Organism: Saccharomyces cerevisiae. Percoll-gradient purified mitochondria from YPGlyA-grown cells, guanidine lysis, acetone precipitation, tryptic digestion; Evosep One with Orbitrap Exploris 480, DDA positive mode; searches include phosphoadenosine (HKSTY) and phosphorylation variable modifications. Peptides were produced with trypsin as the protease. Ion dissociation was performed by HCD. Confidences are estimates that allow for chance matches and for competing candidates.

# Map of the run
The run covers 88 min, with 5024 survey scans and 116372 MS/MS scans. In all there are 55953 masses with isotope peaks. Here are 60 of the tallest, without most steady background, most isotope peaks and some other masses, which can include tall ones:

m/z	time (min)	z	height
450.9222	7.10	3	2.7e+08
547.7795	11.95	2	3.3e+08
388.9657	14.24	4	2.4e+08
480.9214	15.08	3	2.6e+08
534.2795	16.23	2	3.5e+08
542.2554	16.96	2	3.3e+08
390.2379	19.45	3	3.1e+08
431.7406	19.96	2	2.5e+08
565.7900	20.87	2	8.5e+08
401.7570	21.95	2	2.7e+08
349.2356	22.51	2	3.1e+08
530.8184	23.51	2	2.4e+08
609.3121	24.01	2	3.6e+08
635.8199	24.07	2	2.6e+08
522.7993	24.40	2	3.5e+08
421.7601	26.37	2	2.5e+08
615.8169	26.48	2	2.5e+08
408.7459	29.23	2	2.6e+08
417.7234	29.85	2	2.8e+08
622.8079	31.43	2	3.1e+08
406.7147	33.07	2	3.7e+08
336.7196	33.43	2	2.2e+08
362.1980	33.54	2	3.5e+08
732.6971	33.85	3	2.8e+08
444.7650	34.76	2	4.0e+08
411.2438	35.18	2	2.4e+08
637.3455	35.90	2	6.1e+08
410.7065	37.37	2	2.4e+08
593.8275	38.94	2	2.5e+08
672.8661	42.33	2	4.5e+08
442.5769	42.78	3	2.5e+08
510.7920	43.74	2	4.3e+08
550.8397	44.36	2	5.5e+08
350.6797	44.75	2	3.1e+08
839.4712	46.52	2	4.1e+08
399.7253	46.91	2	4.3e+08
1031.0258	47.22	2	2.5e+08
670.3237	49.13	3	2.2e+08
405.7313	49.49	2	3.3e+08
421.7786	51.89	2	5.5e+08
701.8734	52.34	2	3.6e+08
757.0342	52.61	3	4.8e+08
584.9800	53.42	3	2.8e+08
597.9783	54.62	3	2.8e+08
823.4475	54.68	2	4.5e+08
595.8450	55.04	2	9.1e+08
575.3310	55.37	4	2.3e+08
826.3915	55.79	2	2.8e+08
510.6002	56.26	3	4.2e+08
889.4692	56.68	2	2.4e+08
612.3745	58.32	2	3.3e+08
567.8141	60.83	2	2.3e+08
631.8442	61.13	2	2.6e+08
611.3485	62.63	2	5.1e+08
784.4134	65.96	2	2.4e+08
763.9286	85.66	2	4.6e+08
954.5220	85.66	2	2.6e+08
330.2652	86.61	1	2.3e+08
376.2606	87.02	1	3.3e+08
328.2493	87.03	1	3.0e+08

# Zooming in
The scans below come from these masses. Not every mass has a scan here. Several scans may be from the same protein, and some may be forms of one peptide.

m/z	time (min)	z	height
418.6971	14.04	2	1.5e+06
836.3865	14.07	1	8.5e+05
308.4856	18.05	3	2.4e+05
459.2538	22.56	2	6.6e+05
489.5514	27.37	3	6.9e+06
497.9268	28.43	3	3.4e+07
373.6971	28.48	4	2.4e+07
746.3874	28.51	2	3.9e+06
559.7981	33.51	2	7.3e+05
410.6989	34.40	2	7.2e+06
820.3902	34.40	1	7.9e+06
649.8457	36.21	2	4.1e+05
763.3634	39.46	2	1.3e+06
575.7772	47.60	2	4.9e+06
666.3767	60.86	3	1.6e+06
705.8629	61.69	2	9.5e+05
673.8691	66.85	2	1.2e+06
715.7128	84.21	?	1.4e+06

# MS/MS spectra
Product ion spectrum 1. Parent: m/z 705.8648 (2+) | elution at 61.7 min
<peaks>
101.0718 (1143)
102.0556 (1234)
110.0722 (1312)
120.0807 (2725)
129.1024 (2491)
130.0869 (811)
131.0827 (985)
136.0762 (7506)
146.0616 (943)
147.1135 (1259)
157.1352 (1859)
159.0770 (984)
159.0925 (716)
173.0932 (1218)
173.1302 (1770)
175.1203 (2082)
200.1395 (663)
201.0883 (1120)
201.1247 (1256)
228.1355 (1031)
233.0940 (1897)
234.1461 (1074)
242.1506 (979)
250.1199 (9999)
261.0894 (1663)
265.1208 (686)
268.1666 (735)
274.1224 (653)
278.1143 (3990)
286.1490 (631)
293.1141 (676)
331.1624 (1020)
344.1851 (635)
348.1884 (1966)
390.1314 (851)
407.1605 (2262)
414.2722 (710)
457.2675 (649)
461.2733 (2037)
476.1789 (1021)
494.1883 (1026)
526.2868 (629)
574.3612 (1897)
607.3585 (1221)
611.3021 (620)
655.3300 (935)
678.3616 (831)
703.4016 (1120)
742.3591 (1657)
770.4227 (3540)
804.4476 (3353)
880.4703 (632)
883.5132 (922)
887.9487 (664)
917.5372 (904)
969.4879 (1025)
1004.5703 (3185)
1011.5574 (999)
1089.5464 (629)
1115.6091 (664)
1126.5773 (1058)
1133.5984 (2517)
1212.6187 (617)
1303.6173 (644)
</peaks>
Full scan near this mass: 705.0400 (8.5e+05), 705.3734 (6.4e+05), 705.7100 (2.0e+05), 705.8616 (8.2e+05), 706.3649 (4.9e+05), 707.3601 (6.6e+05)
Assignment: NYESITELLNSK
Probability correct: 99%
Other possibilities: n/a
Protein: Cruciform cutting endonuclease 1, mitochondrial (CCE1, Q03702)
What each peak is: 250.1199 [a2], 136.0762 [imm Y], 278.1143 [b2], 804.4476 [y7], 1004.5703 [y9], 1133.5984 [y10], 129.1024 [y1-H2O], 407.1605 [b3], 461.2733 [y4], 348.1884 [y3], 574.3612 [y5], 173.1302 [internal SI-CO], 261.0894 [b2-NH3], 147.1135 [y1], 201.1247 [internal SI], 102.0556 [imm E], 703.4016 [y6], 234.1461 [y2], 228.1355 [internal LN], 494.1883 [b4], 476.1789 [b4-H2O], 331.1624 [y3-NH3], 917.5372 [y8], 390.1314 [b3-NH3], 130.0869 [y1-NH3], 265.1208 [internal YE-CO], 293.1141 [internal YE], 1115.6091 [y10-H2O], 200.1395 [internal LN-CO], 457.2675 [internal ITEL], 344.1851 [internal ITE]

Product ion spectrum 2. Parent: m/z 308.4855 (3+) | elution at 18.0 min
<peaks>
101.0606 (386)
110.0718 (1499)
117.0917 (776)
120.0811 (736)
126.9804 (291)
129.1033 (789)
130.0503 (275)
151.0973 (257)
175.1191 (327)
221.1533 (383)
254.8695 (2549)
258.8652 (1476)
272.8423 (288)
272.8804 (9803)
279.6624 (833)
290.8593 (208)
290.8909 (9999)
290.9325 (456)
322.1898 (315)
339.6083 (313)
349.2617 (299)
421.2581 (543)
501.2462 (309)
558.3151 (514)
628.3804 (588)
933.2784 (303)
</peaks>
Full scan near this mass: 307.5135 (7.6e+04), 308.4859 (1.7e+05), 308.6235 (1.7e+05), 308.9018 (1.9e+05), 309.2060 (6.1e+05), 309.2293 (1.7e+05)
Assignment: SDYHVFR
Probability correct: 90%
Other possibilities: n/a
Protein: Eukaryotic translation initiation factor 4E (CDC33, P07260)
What each peak is: 110.0718 [imm H], 279.6624 [y4++], 120.0811 [imm F], 421.2581 [y3], 558.3151 [y4], 175.1191 [y1], 322.1898 [y2]

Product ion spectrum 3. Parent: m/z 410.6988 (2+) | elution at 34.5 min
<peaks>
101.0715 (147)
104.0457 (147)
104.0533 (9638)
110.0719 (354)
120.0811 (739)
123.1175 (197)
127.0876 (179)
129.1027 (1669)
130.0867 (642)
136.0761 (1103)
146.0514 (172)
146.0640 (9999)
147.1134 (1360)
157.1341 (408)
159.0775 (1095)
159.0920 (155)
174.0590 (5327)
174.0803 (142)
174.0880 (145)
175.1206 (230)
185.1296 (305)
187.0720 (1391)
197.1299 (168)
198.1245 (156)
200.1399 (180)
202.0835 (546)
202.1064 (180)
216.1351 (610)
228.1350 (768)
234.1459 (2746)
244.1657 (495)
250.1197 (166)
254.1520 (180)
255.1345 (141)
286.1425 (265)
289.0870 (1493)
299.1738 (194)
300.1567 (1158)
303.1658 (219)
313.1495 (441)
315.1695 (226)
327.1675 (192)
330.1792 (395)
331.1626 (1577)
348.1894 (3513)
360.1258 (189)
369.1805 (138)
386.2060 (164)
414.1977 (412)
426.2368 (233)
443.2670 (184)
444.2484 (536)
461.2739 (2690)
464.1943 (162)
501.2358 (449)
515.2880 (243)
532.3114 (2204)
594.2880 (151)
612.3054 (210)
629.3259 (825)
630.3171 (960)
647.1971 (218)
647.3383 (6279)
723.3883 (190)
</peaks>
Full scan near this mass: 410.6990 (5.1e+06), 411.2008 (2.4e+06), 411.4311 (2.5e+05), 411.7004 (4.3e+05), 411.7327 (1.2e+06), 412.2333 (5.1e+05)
Assignment: [+42.0106]-MDALNSK
Probability correct: 99%
Other possibilities: n/a
Protein: Mitochondrial import inner membrane translocase subunit TIM9 (TIM9, O74700)
What each peak is: 146.0640 [a1], 104.0533 [imm M], 647.3383 [y6], 174.0590 [b1], 348.1894 [y3], 234.1459 [y2], 461.2739 [y4], 532.3114 [y5], 129.1027 [y1-H2O], 331.1626 [y3-NH3], 289.0870 [b2], 187.0720 [internal DA], 147.1134 [y1], 300.1567 [internal DAL], 159.0775 [internal DA-CO], 630.3171 [y6-NH3], 629.3259 [y6-H2O], 228.1350 [internal LN], 130.0867 [y1-NH3], 216.1351 [y2-H2O], 202.0835 [internal NS], 444.2484 [y4-NH3], 414.1977 [internal DALN], 157.1341 [internal AL-CO], 330.1792 [y3-H2O], 185.1296 [internal AL], 515.2880 [y5-NH3], 315.1695 [y6-H2O++], 299.1738 [internal ALN], 360.1258 [b3], 443.2670 [y4-H2O], 200.1399 [internal LN-CO], 386.2060 [internal ALNS], 174.0880 [internal NS-CO]

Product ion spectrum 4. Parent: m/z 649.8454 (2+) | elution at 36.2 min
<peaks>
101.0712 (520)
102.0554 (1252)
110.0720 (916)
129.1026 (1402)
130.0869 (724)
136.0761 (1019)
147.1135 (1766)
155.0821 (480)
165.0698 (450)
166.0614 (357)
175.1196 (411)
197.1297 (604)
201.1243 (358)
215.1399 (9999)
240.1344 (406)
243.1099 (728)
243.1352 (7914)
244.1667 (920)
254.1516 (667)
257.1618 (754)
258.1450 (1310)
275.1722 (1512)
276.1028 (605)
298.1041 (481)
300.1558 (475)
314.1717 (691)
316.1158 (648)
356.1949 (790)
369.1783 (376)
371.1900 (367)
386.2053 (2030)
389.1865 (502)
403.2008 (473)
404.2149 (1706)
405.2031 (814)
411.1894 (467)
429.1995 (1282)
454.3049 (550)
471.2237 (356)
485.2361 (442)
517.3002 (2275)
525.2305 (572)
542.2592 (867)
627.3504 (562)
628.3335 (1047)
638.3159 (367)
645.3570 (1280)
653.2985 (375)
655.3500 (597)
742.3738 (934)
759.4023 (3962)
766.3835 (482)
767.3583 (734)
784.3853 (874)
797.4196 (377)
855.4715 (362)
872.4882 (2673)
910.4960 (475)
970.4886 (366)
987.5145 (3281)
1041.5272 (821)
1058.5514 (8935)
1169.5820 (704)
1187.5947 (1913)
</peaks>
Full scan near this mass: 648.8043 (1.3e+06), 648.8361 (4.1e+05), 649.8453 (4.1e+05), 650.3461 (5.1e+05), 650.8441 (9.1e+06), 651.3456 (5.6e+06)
Assignment: M[+15.9949]QLLNNDPLPK
Probability correct: 90%
Other possibilities: n/a
Protein: Cruciform cutting endonuclease 1, mitochondrial (CCE1, Q03702)
What each peak is: 147.1135 [y1], 129.1026 [y1-H2O], 244.1667 [y2], 130.0869 [y1-NH3], 276.1028 [b2], 454.3049 [y4], 101.0712 [imm Q], 389.1865 [b3], 910.4960 [y8], 797.4196 [y7]
Apparently also in the isolation window: LEADLNQLEQK [z=2] - 243.1352 [b2], 275.1722 [y2], 314.1717 [b3], 404.2149 [y3], 429.1995 [b4], 517.3002 [y4], 645.3570 [y5], 759.4023 [y6], 784.3853 [b7], 872.4882 [y7], 987.5145 [y8], 1058.5514 [y9], 1187.5947 [y10]

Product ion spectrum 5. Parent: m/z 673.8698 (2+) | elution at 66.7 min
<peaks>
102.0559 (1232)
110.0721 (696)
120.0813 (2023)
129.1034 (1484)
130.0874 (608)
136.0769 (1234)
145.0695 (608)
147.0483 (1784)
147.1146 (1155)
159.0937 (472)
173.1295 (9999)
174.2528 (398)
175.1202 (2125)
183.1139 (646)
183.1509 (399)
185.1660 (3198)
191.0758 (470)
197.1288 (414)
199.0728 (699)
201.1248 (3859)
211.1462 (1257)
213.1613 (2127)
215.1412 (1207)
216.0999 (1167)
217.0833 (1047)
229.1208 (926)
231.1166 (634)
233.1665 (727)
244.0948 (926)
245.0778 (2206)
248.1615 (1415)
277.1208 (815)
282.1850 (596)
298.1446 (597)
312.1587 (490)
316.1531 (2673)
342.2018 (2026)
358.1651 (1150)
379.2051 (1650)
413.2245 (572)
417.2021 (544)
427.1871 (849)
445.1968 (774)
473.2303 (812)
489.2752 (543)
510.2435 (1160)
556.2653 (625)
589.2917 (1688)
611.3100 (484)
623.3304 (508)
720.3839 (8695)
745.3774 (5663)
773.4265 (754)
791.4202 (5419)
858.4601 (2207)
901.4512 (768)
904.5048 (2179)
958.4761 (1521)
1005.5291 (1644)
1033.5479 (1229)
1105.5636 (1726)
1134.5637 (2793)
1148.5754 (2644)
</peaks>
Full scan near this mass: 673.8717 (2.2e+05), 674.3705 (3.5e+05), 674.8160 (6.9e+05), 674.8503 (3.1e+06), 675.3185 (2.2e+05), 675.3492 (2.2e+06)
Assignment: LVEFIGVWNNR
Probability correct: 99%
Other possibilities: n/a
Protein: Cruciform cutting endonuclease 1, mitochondrial (CCE1, Q03702)
What each peak is: 745.3774 [y6], 185.1660 [a2], 1134.5637 [y9], 858.4601 [y7], 213.1613 [b2], 175.1202 [y1], 342.2018 [b3], 120.0813 [imm F], 589.2917 [y4], 1005.5291 [y8], 102.0559 [imm E], 489.2752 [b4], 159.0937 [imm W]
Apparently also in the isolation window: SLDELAPLMMTK [z=2] - 147.1146 [y1], 201.1248 [b2], 248.1615 [y2], 316.1531 [b3], 379.2051 [y3], 445.1968 [b4], 510.2435 [y4], 623.3304 [y5], 720.3839 [y6], 791.4202 [y7], 904.5048 [y8], 1033.5479 [y9], 1148.5754 [y10]

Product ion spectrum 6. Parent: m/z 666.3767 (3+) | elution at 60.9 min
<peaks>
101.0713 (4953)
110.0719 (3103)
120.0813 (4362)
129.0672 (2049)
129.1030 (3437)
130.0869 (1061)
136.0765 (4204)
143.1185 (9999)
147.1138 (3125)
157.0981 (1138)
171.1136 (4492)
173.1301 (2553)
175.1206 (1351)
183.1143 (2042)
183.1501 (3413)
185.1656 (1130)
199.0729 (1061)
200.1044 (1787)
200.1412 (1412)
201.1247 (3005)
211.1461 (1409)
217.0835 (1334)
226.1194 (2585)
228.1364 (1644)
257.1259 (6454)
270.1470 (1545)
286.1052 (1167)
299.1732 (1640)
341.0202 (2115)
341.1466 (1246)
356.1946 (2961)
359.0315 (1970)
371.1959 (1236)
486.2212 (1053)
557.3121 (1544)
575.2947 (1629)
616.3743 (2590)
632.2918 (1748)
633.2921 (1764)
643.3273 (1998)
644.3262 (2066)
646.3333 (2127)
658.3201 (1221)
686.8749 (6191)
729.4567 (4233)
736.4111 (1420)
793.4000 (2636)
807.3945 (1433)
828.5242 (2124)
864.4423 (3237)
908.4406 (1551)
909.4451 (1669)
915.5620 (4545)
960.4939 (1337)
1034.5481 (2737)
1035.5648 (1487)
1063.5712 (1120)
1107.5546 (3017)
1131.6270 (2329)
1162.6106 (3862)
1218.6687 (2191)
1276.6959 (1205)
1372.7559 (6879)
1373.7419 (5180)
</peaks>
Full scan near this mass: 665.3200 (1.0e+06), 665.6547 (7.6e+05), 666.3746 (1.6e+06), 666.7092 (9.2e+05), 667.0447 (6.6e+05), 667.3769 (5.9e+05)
Assignment: GIVGAQVPLGAGLAFAHQYK
Probability correct: 99%
Other possibilities: n/a
Protein: Pyruvate dehydrogenase E1 component subunit alpha, mitochondrial (PDA1, P16387)
What each peak is: 143.1185 [a2], 1372.7559 [y13], 257.1259 [internal GAQ], 686.8749 [y13++], 101.0713 [imm Q], 171.1136 [b2], 120.0813 [imm F], 136.0765 [imm Y], 1162.6106 [y11], 129.1030 [y1-H2O], 864.4423 [y7], 147.1138 [y1], 110.0719 [imm H], 356.1946 [internal VGAQ], 1034.5481 [y9], 793.4000 [y6], 646.3333 [y5], 228.1364 [internal VGA], 299.1732 [internal AQV], 575.2947 [y4], 736.4111 [y14++], 960.4939 [y8-NH3], 130.0869 [y1-NH3]

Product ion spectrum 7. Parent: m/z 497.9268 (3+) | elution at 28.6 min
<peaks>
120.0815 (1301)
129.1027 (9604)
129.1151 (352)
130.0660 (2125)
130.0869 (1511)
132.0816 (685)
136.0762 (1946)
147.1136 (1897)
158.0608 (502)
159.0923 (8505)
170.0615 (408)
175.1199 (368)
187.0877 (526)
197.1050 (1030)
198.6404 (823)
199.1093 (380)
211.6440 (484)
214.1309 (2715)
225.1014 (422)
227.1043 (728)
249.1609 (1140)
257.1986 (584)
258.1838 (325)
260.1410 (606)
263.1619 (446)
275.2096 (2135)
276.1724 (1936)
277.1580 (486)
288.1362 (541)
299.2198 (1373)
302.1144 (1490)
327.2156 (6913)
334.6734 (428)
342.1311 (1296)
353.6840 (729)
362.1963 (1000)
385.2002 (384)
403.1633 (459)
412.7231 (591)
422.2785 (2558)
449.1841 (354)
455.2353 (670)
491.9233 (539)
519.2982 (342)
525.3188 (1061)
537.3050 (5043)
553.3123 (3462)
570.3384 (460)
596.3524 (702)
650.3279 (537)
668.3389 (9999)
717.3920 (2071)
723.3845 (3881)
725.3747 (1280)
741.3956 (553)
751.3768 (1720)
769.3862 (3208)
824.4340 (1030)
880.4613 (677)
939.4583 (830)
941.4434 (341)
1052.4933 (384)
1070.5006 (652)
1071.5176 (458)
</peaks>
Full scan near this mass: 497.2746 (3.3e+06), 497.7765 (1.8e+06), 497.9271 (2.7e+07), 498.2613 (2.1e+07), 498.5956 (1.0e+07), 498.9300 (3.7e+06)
Assignment: GRIPEDTWDFKK
Probability correct: 99%
Other possibilities: n/a
Protein: Pyruvate dehydrogenase E1 component subunit alpha, mitochondrial (PDA1, P16387)
What each peak is: 668.3389 [b6], 129.1027 [y1-H2O], 159.0923 [imm W], 327.2156 [b3], 537.3050 [y4], 723.3845 [y5], 553.3123 [b5], 769.3862 [b7], 214.1309 [b2], 422.2785 [y3], 275.2096 [y2], 276.1724 [internal FK], 147.1136 [y1], 751.3768 [b7-H2O], 130.0869 [y1-NH3], 302.1144 [internal WD], 299.2198 [a3], 120.0815 [imm F], 342.1311 [internal PED], 525.3188 [a5], 197.1050 [b2-NH3], 824.4340 [y6], 362.1963 [y5++], 939.4583 [y7], 353.6840 [y5-NH3++], 227.1043 [internal PE], 1070.5006 [b9], 260.1410 [internal TW-CO], 412.7231 [y6++], 257.1986 [y2-H2O], 741.3956 [a7], 288.1362 [internal TW], 491.9233 [p-H2O+++], 650.3279 [b6-H2O], 277.1580 [b5++], 211.6440 [y3++], 403.1633 [internal DTW], 334.6734 [b6++], 385.2002 [b7++], 1052.4933 [b9-H2O], 199.1093 [internal PE-CO], 449.1841 [internal WDF], 129.1151 [imm R], 519.2982 [y4-H2O], 258.1838 [y2-NH3]

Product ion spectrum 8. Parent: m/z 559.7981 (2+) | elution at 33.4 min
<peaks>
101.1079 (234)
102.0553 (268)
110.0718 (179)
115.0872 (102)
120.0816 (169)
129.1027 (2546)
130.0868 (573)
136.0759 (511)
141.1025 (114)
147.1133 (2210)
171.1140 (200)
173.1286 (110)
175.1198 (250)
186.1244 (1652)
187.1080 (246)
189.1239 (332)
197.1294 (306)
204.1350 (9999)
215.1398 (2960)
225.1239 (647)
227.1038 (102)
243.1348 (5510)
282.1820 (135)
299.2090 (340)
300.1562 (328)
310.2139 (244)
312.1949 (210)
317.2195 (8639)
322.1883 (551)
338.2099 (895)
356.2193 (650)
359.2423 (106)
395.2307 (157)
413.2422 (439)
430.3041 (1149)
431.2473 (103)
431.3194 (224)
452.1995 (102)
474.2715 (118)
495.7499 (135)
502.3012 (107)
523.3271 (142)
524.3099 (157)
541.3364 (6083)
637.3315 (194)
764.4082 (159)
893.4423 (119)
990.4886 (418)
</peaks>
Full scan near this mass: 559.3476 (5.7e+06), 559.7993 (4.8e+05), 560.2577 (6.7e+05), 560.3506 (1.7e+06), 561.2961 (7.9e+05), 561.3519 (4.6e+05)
Assignment: no reliable match

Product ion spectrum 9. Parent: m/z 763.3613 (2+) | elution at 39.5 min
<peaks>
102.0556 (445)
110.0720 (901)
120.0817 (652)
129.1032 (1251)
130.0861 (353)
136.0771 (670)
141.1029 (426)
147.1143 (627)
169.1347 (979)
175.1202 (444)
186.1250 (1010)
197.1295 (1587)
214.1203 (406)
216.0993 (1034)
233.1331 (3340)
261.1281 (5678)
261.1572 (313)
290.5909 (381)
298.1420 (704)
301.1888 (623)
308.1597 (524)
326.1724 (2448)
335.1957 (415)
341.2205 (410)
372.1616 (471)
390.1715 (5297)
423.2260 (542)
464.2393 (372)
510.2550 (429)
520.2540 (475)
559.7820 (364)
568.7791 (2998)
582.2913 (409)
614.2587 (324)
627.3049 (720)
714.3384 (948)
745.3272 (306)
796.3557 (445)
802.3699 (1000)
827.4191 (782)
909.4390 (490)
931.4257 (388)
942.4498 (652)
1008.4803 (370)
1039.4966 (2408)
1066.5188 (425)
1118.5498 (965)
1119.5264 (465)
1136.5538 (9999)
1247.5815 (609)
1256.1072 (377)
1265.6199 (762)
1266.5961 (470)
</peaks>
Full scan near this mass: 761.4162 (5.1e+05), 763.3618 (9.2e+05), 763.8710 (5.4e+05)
Assignment: M[+15.9949]LEPPDLSYETSK
Probability correct: 99%
Other possibilities: n/a
Protein: Pyruvate dehydrogenase E1 component subunit alpha, mitochondrial (PDA1, P16387)
What each peak is: 1136.5538 [y10], 261.1281 [b2], 390.1715 [b3], 233.1331 [a2], 568.7791 [y10++], 326.1724 [b3-CH4SO], 1039.4966 [y9], 197.1295 [b2-CH4SO], 129.1032 [y1-H2O], 1118.5498 [y10-H2O], 714.3384 [y6], 827.4191 [y7], 627.3049 [y5], 136.0771 [imm Y], 942.4498 [y8], 147.1143 [y1], 1247.5815 [y11-H2O], 423.2260 [b4-CH4SO], 520.2540 [y9++], 372.1616 [b3-H2O], 1119.5264 [y10-NH3], 102.0556 [imm E], 510.2550 [internal PPDLS], 335.1957 [y3], 464.2393 [y4], 559.7820 [y10-H2O++], 130.0861 [y1-NH3]

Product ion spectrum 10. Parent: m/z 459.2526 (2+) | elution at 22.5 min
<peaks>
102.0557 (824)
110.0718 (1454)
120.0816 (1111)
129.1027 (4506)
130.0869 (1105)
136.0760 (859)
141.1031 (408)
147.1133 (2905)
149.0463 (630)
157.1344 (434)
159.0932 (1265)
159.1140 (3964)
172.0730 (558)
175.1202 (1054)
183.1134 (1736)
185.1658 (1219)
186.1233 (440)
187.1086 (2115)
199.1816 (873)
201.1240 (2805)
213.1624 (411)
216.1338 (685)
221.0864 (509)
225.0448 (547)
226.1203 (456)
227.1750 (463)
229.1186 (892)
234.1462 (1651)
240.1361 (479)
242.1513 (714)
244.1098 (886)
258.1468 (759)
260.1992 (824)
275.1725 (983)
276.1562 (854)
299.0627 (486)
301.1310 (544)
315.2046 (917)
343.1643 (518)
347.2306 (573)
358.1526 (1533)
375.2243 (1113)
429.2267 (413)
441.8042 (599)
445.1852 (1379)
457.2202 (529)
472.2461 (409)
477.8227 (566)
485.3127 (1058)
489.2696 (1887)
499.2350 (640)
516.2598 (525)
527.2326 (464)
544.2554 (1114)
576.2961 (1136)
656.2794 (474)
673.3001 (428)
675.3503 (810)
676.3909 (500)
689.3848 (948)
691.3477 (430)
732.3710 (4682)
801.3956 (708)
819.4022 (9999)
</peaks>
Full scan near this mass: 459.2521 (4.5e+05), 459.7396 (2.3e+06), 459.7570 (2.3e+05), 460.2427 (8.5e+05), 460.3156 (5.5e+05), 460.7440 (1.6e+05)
Assignment: EVIDNSKL
Probability correct: 65%
Other possibilities: n/a
Protein: Lipid droplet hydrolase 1 (LDH1, P38139), if the peptide is right
What each peak is: 201.1240 [a2], 576.2961 [y5], 689.3848 [y6], 229.1186 [b2], 102.0557 [a1], 260.1992 [y2], 347.2306 [y3], 457.2202 [b4]
Apparently also in the isolation window: VSGWNVEK [z=2] - 147.1133 [y1], 187.1086 [b2], 276.1562 [y2], 375.2243 [y3], 489.2696 [y4], 544.2554 [b5], 675.3503 [y5], 732.3710 [y6], 819.4022 [y7]

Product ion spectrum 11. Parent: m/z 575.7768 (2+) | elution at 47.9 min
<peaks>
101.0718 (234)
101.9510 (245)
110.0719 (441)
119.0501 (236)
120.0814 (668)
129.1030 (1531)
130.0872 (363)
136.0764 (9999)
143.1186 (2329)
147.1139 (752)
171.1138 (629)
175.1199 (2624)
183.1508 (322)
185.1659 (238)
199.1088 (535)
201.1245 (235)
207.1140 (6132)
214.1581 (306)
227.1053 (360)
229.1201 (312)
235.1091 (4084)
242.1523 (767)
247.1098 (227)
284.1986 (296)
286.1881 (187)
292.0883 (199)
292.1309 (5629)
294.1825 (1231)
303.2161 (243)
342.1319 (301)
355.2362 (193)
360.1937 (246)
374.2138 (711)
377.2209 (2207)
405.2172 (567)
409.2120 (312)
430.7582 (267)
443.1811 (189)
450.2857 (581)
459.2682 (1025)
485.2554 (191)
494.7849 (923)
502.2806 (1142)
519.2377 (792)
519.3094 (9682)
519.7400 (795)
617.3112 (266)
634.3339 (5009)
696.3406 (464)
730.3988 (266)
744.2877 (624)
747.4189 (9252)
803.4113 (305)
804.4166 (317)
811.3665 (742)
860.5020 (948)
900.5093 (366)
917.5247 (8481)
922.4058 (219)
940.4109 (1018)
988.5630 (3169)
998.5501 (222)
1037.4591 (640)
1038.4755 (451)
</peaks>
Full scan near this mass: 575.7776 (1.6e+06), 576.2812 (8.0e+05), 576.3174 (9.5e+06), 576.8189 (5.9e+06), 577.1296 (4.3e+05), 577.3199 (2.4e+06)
Assignment: IPEDTWDFK
Probability correct: 90%
Other possibilities: n/a
Protein: Pyruvate dehydrogenase E1 component subunit alpha, mitochondrial (PDA1, P16387)
What each peak is: 129.1030 [y1-H2O], 294.1825 [y2], 940.4109 [y7], 519.7400 [y8++ isotope], 519.2377 [y8++], 147.1139 [y1], 811.3665 [y6], 120.0814 [imm F], 1037.4591 [y8], 696.3406 [y5], 130.0872 [y1-NH3], 183.1508 [a2], 409.2120 [y3], 922.4058 [y7-H2O]

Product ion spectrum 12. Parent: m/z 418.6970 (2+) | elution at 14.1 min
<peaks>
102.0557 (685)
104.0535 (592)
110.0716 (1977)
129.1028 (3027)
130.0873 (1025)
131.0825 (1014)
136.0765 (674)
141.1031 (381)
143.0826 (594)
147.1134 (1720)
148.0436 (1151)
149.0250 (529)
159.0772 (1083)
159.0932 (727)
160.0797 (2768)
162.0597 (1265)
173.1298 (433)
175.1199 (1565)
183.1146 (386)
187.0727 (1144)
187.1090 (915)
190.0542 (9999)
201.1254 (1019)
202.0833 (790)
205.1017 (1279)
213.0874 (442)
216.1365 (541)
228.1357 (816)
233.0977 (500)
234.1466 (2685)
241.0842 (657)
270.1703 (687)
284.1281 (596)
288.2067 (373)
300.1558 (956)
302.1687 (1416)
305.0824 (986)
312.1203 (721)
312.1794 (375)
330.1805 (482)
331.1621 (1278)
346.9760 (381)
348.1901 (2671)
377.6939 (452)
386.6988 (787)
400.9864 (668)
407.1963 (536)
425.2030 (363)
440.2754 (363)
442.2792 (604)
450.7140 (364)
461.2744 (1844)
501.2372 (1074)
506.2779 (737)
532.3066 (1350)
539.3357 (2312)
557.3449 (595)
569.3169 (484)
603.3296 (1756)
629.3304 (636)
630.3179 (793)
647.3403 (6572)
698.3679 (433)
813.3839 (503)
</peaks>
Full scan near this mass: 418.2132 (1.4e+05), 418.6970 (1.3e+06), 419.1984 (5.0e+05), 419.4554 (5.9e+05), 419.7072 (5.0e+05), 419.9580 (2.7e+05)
Relative to scan 3, the neutral mass is about 16.00 Da heavier. Shared peaks include scan 3's y1, y2, y3, y4, y5 and y6. Shifted by that mass: scan 3's b1 to 190.0542, b2 to 305.0824.
Assignment: [+42.0106]-M[+15.9949]DALNSK
Probability correct: 99%
Other possibilities: n/a
Protein: Mitochondrial import inner membrane translocase subunit TIM9 (TIM9, O74700)
What each peak is: 190.0542 [b1], 647.3403 [y6], 129.1028 [y1-H2O], 234.1466 [y2], 348.1901 [y3], 461.2744 [y4], 147.1134 [y1], 532.3066 [y5], 331.1621 [y3-NH3], 162.0597 [a1], 187.0727 [internal DA], 159.0772 [internal DA-CO], 130.0873 [y1-NH3], 305.0824 [b2], 300.1558 [internal DAL], 228.1357 [internal LN], 630.3179 [y6-NH3], 202.0833 [internal NS], 386.6988 [p-CH4SO++], 312.1203 [b3-CH4SO], 241.0842 [b2-CH4SO], 629.3304 [y6-H2O], 104.0535 [imm M], 216.1365 [y2-H2O], 330.1805 [y3-H2O], 425.2030 [b4-CH4SO]

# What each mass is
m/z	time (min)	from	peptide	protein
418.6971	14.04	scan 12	[+42.0106]-M[+15.9949]DALNSK	TIM9
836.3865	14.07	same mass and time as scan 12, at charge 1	[+42.0106]-M[+15.9949]DALNSK	TIM9
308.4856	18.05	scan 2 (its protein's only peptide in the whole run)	SDYHVFR	CDC33 (rests on one peptide)
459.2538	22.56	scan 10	EVIDNSKL (uncertain)	LDH1, if the peptide is right
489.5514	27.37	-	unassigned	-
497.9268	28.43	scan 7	GRIPEDTWDFKK	PDA1
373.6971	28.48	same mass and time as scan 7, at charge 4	GRIPEDTWDFKK	PDA1
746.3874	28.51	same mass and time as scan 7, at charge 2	GRIPEDTWDFKK	PDA1
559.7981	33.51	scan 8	unassigned	-
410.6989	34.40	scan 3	[+42.0106]-MDALNSK	TIM9
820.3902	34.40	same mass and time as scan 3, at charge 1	[+42.0106]-MDALNSK	TIM9
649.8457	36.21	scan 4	M[+15.9949]QLLNNDPLPK	CCE1
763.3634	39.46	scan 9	M[+15.9949]LEPPDLSYETSK	PDA1
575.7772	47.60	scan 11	IPEDTWDFK	PDA1
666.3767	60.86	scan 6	GIVGAQVPLGAGLAFAHQYK	PDA1
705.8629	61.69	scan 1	NYESITELLNSK	CCE1
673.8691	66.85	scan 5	LVEFIGVWNNR	CCE1
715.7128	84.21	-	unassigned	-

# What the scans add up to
- Scans 1, 4 and 5: 3 peptides of Cruciform cutting endonuclease 1, mitochondrial (CCE1, Q03702). These scans cover residues 84-94, 254-264 and 311-322 of its 353 residues.
- Scans 6, 7, 9 and 11: 4 peptides of Pyruvate dehydrogenase E1 component subunit alpha, mitochondrial (PDA1, P16387). These scans cover residues 66-78, 185-204 and 402-413 of its 420 residues.